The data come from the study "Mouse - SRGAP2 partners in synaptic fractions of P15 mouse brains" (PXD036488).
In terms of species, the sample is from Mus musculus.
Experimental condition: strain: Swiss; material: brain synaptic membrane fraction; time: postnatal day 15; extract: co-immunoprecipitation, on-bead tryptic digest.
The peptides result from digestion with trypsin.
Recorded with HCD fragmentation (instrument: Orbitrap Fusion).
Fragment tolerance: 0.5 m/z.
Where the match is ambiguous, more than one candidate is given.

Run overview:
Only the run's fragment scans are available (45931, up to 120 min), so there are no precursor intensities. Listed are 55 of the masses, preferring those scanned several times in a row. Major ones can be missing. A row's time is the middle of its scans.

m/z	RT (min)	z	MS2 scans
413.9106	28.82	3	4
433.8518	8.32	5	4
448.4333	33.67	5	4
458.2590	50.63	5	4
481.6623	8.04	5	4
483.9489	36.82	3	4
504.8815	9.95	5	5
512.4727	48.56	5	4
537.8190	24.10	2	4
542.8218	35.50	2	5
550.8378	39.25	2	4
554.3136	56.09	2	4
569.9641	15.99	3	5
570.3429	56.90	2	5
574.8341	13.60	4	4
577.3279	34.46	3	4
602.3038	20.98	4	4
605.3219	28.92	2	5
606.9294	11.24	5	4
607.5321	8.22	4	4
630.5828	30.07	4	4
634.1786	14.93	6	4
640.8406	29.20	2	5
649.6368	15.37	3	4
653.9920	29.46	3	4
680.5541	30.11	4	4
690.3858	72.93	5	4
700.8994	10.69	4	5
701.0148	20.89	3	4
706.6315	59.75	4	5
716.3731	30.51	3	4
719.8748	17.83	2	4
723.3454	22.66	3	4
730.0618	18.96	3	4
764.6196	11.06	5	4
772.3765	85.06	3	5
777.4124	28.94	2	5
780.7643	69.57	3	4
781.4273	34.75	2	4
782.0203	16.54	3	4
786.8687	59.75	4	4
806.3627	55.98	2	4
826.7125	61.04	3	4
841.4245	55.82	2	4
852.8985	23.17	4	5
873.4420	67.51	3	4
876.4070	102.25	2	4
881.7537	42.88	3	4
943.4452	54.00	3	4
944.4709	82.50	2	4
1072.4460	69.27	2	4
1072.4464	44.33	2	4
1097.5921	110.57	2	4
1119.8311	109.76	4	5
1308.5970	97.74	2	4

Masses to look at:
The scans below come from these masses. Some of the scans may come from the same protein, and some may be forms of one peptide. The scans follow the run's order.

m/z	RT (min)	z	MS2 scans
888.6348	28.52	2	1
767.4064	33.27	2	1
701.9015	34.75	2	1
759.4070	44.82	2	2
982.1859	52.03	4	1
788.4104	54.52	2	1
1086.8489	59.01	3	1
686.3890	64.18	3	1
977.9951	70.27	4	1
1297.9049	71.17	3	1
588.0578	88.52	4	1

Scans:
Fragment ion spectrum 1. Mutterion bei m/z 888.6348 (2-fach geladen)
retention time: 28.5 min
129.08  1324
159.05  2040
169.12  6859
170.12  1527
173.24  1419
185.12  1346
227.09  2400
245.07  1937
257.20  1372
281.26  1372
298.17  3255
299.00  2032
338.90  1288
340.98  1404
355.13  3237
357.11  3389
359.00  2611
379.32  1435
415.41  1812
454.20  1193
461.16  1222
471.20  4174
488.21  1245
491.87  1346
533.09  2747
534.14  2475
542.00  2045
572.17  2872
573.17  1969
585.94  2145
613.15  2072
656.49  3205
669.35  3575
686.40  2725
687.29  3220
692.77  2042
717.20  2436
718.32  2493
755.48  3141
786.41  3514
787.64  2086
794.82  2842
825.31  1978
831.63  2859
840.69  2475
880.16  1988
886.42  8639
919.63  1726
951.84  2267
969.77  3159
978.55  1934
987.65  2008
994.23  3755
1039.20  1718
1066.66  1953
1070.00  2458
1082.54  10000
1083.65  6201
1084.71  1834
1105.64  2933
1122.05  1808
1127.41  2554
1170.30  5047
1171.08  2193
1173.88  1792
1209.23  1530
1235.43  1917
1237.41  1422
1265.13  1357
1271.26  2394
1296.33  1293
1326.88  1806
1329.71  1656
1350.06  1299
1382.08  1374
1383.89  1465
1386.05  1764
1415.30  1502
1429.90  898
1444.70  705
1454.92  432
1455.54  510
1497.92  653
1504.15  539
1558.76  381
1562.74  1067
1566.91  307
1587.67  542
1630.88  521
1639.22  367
Rank 1: unassigned

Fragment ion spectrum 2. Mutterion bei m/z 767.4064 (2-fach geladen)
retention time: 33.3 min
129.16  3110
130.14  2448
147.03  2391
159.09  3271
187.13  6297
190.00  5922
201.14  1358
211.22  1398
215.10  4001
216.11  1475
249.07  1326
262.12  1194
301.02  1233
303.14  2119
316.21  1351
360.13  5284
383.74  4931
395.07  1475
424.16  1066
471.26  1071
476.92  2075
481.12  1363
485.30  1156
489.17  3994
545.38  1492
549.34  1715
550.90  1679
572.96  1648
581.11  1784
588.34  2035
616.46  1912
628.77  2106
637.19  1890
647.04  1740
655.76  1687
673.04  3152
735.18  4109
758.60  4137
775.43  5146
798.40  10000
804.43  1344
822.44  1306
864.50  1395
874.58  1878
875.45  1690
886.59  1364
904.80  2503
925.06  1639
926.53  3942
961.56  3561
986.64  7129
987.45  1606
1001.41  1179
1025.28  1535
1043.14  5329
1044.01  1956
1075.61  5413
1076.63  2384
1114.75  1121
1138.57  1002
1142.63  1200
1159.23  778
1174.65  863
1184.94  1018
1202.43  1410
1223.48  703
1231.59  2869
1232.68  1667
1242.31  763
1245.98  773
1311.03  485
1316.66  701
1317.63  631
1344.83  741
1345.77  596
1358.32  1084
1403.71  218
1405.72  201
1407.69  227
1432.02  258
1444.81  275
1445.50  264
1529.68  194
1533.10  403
Rank 1: (ac)-M(ox)IGVNSVQSASKVR
Confidence in the match: confident, 99%
Annotation: {"190.00": "b(1)", "1075.61": "y(10)", "360.13": "b(3)", "775.43": "y(7)", "758.60": "p-H2O++", "489.17": "y(4)", "961.56": "y(9)", "673.04": "y(13)++", "1231.59": "y(12)", "1076.63": "y(10) isotope", "303.14": "b(2)", "616.46": "y(12)++", "874.58": "y(8)", "1232.68": "y(12) isotope", "471.26": "y(4)-H2O", "1174.65": "y(11)", "1344.83": "y(13)", "1345.77": "y(13) isotope"}

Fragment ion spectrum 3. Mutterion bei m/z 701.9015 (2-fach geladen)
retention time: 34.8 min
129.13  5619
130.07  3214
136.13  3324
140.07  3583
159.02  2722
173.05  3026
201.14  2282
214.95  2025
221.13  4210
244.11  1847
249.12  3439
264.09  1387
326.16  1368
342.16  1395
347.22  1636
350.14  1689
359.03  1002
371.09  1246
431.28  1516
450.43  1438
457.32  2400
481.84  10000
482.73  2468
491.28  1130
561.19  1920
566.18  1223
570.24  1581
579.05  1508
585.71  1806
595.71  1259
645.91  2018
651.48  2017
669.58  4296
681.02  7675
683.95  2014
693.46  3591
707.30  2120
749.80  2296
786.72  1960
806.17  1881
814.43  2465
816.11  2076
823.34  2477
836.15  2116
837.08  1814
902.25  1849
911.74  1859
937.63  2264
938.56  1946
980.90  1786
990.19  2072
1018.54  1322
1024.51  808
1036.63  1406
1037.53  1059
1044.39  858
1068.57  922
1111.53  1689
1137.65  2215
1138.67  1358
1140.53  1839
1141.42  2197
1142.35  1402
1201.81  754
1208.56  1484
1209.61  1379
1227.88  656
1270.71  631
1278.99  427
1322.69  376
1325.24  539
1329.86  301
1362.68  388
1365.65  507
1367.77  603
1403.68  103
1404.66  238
Rank 1: no reliable match

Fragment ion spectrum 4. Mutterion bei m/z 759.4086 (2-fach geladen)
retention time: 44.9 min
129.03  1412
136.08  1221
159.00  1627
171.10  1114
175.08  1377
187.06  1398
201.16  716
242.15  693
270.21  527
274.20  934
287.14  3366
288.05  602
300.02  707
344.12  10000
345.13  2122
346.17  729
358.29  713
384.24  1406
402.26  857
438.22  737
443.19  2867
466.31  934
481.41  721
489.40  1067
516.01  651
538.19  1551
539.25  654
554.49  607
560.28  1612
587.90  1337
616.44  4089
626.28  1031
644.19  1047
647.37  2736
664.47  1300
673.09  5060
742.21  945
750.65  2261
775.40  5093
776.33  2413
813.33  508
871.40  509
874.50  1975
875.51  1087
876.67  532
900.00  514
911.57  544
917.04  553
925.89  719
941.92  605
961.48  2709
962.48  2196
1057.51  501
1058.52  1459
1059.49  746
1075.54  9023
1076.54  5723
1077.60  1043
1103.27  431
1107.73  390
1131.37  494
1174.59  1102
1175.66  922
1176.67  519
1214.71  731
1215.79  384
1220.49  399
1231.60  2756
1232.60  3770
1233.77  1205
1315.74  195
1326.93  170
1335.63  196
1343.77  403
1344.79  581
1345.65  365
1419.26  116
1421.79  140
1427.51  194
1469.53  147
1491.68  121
Compared with scan 2, the neutral mass is about 16.00 Da lighter. Recurring here: that scan's y(8), y(9), y(10), y(11), y(12), y(12)++, y(13) and y(13)++. Shifted by that mass: scan 2's b(2) to 287.14, b(3) to 344.12.
Rank 1: (ac)-MIGVNSVQSASKVR
Confidence in the match: confident, 99%
Annotation: {"344.12": "b(3)", "1075.54": "y(10)", "1076.54": "y(10) isotope", "775.40": "y(7)", "673.09": "y(13)++", "616.44": "y(12)++", "287.14": "b(2)", "443.19": "b(4)", "1231.60": "y(12)", "647.37": "y(6)", "961.48": "y(9)", "776.33": "y(7) isotope", "750.65": "p-H2O++", "874.50": "y(8)", "560.28": "y(5)", "538.19": "y(10)++", "1058.52": "y(10)-NH3", "384.24": "y(3)-H2O", "175.08": "y(1)", "587.90": "y(11)++", "1174.59": "y(11)", "875.51": "y(8) isotope", "489.40": "y(4)", "644.19": "b(6)", "626.28": "b(6)-H2O", "274.20": "y(2)", "1175.66": "y(11) isotope", "402.26": "y(3)", "1059.49": "y(10)-NH3 isotope", "438.22": "y(8)++", "1214.71": "y(12)-NH3", "481.41": "y(9)++", "1344.79": "y(13)", "871.40": "b(8)", "1057.51": "y(10)-H2O", "1343.77": "b(13)", "1215.79": "y(12)-NH3 isotope", "1345.65": "y(13) isotope"}

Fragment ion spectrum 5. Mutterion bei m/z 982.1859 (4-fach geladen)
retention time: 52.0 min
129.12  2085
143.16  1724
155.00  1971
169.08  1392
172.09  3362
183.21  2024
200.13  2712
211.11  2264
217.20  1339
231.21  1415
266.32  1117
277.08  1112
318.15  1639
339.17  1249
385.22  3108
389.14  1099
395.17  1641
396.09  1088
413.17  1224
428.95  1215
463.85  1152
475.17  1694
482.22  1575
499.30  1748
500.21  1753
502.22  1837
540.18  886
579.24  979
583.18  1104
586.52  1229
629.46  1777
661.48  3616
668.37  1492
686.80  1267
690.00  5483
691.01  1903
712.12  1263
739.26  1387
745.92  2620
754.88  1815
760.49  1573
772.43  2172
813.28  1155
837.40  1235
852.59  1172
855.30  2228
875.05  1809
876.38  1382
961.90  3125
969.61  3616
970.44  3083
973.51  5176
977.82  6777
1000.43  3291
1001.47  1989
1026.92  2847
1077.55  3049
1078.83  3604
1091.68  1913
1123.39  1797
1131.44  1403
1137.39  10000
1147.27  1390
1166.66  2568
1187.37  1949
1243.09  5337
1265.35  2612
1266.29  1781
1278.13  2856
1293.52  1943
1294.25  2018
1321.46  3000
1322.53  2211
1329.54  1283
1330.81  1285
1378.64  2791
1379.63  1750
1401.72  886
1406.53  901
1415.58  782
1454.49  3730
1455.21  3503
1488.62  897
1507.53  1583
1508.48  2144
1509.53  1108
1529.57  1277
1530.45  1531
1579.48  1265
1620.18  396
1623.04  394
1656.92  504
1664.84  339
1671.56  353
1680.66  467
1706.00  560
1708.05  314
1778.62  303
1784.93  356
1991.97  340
Rank 1: QATESPAYGIPLKDGSEQTDEEAEGPFSDDEM(ox)VTHK selected as M+1
Confidence in the match: possible, 50%
Alternative assignments: QATESPAYGIPLKDGSEQ(deam)TDEEAEGPFSDDEM(ox)VTHK - unlikely, 20%
Either deamidation, or the instrument picked a heavier isotope.
Annotation for the first candidate: {"977.82": "p-H2O++++", "690.00": "y(12)++", "1454.49": "y(26)++", "661.48": "y(11)++", "172.09": "a(2)", "1000.43": "b(10)-H2O", "385.22": "y(3)", "1077.55": "y(9)", "1321.46": "y(11)", "1026.92": "y(18)++", "1378.64": "y(12)", "200.13": "b(2)", "1322.53": "y(11) isotope", "129.12": "y(1)-H2O", "500.21": "b(5)-NH3", "1379.63": "y(12) isotope", "499.30": "b(5)-H2O", "1507.53": "y(13)", "760.49": "y(6)", "668.37": "b(7)-NH3", "413.17": "b(4)-NH3", "1415.58": "b(27)-H2O++"}

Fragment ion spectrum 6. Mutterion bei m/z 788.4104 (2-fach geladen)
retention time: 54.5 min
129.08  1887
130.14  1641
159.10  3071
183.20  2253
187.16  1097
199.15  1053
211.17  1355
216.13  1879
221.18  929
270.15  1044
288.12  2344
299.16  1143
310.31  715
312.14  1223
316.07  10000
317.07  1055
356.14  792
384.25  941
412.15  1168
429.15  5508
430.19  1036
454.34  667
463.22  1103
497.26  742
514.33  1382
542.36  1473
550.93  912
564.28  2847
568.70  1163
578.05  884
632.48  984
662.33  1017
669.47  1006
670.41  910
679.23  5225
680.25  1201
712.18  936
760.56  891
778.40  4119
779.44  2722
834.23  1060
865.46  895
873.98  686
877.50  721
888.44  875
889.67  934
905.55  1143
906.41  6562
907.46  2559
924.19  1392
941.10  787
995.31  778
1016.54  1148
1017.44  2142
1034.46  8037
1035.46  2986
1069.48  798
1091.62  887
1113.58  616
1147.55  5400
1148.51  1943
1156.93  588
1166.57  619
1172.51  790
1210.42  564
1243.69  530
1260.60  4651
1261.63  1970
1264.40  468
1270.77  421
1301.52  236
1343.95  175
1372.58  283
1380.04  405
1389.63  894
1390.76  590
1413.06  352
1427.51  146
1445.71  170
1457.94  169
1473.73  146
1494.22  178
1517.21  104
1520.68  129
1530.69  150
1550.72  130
Rank 1: WELLQQVNTSTRT
Confidence in the match: confident, 99%
Annotation: {"316.07": "b(2)", "1034.46": "y(9)", "906.41": "y(8)", "429.15": "b(3)", "1147.55": "y(10)", "679.23": "y(6)", "1260.60": "y(11)", "778.40": "y(7)", "1035.46": "y(9) isotope", "907.46": "y(8) isotope", "288.12": "a(2)", "1017.44": "y(9)-NH3", "1261.63": "y(11) isotope", "1148.51": "y(10) isotope", "542.36": "b(4)", "514.33": "a(4)", "680.25": "y(6) isotope", "412.15": "b(3)-NH3", "1016.54": "y(9)-H2O", "430.19": "b(3) isotope", "662.33": "y(6)-NH3", "1389.63": "y(12)", "888.44": "y(8)-H2O", "1390.76": "y(12) isotope", "1243.69": "y(11)-NH3", "1372.58": "y(12)-NH3"}

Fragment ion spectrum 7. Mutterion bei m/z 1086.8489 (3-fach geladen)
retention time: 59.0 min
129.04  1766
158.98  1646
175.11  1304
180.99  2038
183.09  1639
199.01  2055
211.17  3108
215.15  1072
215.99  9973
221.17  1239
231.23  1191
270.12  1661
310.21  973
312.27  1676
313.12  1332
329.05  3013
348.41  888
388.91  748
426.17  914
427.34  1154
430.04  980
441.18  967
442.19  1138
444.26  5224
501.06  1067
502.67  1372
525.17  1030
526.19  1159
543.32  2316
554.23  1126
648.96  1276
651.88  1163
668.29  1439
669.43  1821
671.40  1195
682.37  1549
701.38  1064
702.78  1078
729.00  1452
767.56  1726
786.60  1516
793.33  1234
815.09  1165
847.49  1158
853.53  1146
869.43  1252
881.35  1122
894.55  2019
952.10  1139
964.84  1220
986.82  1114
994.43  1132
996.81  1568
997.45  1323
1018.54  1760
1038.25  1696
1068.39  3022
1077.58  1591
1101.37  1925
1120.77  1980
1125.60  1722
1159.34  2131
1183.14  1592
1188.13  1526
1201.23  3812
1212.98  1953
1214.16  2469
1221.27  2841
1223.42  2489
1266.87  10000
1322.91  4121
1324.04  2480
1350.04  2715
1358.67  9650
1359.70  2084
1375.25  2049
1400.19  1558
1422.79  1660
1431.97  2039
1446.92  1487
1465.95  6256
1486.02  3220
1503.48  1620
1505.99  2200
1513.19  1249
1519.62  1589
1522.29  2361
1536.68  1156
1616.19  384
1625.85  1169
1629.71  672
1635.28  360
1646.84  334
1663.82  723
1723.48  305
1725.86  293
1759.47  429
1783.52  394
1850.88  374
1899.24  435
Rank 1: SQIDVALSQDSTYQGERAYQHGGVTGLSQY
Confidence in the match: confident, 99%
Annotation: {"1266.87": "y(23)++", "215.99": "b(2)", "1358.67": "y(25)++", "1465.95": "y(27)++", "444.26": "b(4)", "1322.91": "y(24)++", "329.05": "b(3)", "1223.42": "y(22)++", "1214.16": "y(22)-H2O++", "1522.29": "y(28)++", "543.32": "b(5)", "1159.34": "y(21)++", "199.01": "b(2)-NH3", "1375.25": "b(26)++", "1431.97": "b(27)++", "1101.37": "y(20)++", "1018.54": "y(10)", "767.56": "y(7)", "1422.79": "b(27)-H2O++", "1519.62": "b(14)-NH3 or y(14)-NH3", "668.29": "y(6)", "526.19": "b(5)-NH3", "1536.68": "y(14) or b(14)", "881.35": "y(9)", "525.17": "b(5)-H2O", "310.21": "y(2)", "426.17": "b(4)-H2O", "1850.88": "y(17)"}

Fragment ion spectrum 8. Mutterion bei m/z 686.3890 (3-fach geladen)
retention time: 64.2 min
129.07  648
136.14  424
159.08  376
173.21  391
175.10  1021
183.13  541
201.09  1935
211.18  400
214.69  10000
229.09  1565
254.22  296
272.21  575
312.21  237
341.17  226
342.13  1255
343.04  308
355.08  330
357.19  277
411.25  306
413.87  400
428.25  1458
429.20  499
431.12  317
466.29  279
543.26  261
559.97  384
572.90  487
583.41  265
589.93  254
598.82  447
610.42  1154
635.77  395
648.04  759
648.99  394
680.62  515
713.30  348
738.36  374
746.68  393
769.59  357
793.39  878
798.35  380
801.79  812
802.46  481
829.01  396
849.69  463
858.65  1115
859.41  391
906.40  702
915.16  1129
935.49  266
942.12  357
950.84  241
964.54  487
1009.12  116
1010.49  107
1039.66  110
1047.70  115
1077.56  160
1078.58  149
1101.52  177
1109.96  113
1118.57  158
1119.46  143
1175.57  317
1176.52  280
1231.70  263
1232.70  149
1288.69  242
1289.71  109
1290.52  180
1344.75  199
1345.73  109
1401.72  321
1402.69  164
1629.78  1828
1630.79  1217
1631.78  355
Rank 1: DILIQYDRTLLVADPRR
Confidence in the match: confident, 99%
Annotation: {"214.69": "y(3)++", "201.09": "a(2)", "1629.78": "b(14)", "229.09": "b(2)", "428.25": "y(3)", "342.13": "b(3)", "1630.79": "b(14) isotope", "610.42": "y(15)+++", "915.16": "y(15)++", "858.65": "y(14)++", "175.10": "y(1)", "793.39": "y(13)-NH3++ or y(13)-H2O++", "801.79": "y(13)++", "272.21": "y(4)++", "429.20": "y(3) isotope", "598.82": "y(10)++", "136.14": "imm(Y)", "211.18": "b(2)-H2O", "413.87": "y(7)++", "559.97": "b(9)++", "738.36": "y(12)++", "942.12": "b(16)++", "411.25": "y(3)-NH3", "357.19": "y(6)++", "583.41": "b(5)", "1231.70": "b(10)", "543.26": "y(4)", "589.93": "y(10)-H2O++", "1344.75": "b(11)", "1118.57": "b(9)", "1232.70": "b(10) isotope", "1345.73": "b(11) isotope"}

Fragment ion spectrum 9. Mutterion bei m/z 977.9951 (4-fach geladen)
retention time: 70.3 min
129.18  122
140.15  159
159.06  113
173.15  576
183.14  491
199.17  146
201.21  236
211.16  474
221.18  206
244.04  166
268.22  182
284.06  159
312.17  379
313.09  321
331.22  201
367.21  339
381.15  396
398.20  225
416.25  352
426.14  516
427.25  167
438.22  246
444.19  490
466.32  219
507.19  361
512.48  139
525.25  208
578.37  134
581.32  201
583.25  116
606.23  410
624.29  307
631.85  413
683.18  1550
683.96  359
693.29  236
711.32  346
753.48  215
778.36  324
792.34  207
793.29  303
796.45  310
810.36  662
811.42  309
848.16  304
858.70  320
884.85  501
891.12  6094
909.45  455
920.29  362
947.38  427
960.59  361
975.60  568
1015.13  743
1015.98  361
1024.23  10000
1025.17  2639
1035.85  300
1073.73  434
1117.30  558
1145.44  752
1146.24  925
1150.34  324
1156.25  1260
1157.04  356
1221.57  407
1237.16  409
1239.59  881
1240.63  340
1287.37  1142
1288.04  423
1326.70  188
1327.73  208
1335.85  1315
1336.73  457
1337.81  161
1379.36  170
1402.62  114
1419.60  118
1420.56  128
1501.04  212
Rank 1: SLDGAPIGVVDQSPPGEGSVPGPGVISYTTIQDGRRDSK
Confidence in the match: probable, 90%
Annotation: {"1024.23": "y(19)++", "891.12": "y(26)+++", "683.18": "y(19)+++", "1335.85": "y(26)++", "1156.25": "y(34)+++", "1287.37": "y(25)++", "1239.59": "b(13)", "810.36": "b(9)", "173.15": "a(2)", "975.60": "y(18)++", "1117.30": "y(21)++", "426.14": "b(5)-H2O", "183.14": "b(2)-H2O", "444.19": "b(5)", "909.45": "b(10)", "1073.73": "y(20)++", "1221.57": "b(13)-H2O", "711.32": "b(8)", "1240.63": "b(13) isotope", "811.42": "b(9) isotope", "201.21": "b(2)", "693.29": "b(8)-H2O", "792.34": "b(9)-H2O", "427.25": "b(5)-H2O isotope"}

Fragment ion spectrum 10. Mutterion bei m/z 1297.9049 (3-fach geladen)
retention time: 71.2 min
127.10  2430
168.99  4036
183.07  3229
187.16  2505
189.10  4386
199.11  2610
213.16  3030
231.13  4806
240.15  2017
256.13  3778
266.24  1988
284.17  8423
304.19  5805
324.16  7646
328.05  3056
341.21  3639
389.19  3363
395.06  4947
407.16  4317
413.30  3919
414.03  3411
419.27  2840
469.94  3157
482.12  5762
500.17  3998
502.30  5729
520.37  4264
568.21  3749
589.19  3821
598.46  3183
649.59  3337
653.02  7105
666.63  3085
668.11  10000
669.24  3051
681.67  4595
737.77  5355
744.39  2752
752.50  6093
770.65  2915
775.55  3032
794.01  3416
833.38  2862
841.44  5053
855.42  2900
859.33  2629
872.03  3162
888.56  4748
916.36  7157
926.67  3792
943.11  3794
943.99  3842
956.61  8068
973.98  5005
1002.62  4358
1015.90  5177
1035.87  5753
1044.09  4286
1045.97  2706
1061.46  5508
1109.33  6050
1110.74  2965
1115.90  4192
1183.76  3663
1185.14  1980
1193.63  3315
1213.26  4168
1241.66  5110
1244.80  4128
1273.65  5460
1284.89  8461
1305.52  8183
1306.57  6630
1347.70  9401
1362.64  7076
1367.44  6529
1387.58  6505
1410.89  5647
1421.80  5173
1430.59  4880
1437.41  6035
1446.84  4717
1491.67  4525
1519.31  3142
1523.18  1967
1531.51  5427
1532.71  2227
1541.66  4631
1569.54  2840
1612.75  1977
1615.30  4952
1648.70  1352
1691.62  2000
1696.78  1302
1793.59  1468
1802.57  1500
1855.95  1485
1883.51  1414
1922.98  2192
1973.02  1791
Rank 1: (pyro)-QATESPAYGIPLKDGSEQTDEEAEGPFSDDEMVTHK
Confidence in the match: probable, 90%
Annotation: {"284.17": "y(2) or b(3)", "1305.52": "y(11)", "1362.64": "y(12)", "1306.57": "y(11) isotope", "1061.46": "y(9)", "1531.51": "y(28)++", "1491.67": "y(13)", "500.17": "b(5)", "413.30": "b(4)", "256.13": "a(3)", "1193.63": "b(12)-H2O", "183.07": "b(2)", "855.42": "b(17)-H2O++", "744.39": "y(6)", "859.33": "y(7)", "1691.62": "y(15)", "266.24": "y(2)-H2O or b(3)-H2O", "1612.75": "y(29)++", "1855.95": "b(18)", "1648.70": "y(30)++", "1696.78": "y(31)++"}

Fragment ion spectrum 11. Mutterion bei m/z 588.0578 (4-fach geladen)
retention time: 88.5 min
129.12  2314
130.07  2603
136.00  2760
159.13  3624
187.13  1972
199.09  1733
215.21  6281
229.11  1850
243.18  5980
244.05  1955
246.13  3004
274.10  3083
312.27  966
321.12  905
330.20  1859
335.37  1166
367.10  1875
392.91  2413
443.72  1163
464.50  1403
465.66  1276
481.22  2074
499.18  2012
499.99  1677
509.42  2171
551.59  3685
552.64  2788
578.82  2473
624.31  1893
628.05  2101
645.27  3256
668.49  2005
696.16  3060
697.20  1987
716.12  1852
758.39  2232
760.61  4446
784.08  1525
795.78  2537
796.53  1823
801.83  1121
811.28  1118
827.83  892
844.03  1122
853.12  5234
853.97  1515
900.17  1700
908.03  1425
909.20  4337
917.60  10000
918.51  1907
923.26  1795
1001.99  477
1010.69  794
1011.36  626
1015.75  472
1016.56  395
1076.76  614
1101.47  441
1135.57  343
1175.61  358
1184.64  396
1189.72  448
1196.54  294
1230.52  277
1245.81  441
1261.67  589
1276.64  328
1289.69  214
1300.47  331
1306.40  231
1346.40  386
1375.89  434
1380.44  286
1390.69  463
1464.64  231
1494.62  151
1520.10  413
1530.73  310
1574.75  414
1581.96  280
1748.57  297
Rank 1: IESWENAEDFLEKLALRTGK
Confidence in the match: confident, 99%
Annotation: {"917.60": "y(16)++", "215.21": "a(2)", "243.18": "b(2)", "853.12": "y(15)++ or b(14)++", "760.61": "y(13)++", "159.13": "imm(W)", "645.27": "y(6) or b(5)", "696.16": "y(12)++", "130.07": "y(1)-NH3", "795.78": "y(14)++", "129.12": "y(1)-H2O", "758.39": "y(7)", "187.13": "y(2)-NH3", "330.20": "b(3)", "716.12": "b(18)+++", "464.50": "y(12)+++", "443.72": "y(8)++", "844.03": "b(14)-H2O++ or y(15)-H2O++", "1010.69": "y(17)++", "1015.75": "y(9)", "1390.69": "y(12)", "1574.75": "b(13)-NH3"}

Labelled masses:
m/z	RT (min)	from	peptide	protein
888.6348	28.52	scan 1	not assigned	-
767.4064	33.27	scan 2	(ac)-M(ox)IGVNSVQSASKVR	Psd3
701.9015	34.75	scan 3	not assigned	-
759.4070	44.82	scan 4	(ac)-MIGVNSVQSASKVR	Psd3
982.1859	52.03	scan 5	QATESPAYGIPLKDGSEQTDEEAEGPFSDDEM(ox)VTHK selected as M+1 (uncertain)	Reep3, if the peptide is right
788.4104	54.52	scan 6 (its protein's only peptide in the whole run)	WELLQQVNTSTRT	Krt77 (or a close relative), a contaminant (rests on one peptide)
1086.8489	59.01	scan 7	SQIDVALSQDSTYQGERAYQHGGVTGLSQY	Upf1
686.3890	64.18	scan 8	DILIQYDRTLLVADPRR	Rps16
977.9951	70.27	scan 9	SLDGAPIGVVDQSPPGEGSVPGPGVISYTTIQDGRRDSK	Epb41l2
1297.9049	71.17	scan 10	(pyro)-QATESPAYGIPLKDGSEQTDEEAEGPFSDDEMVTHK	Reep3
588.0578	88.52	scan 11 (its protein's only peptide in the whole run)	IESWENAEDFLEKLALRTGK	Gnl2 (rests on one peptide)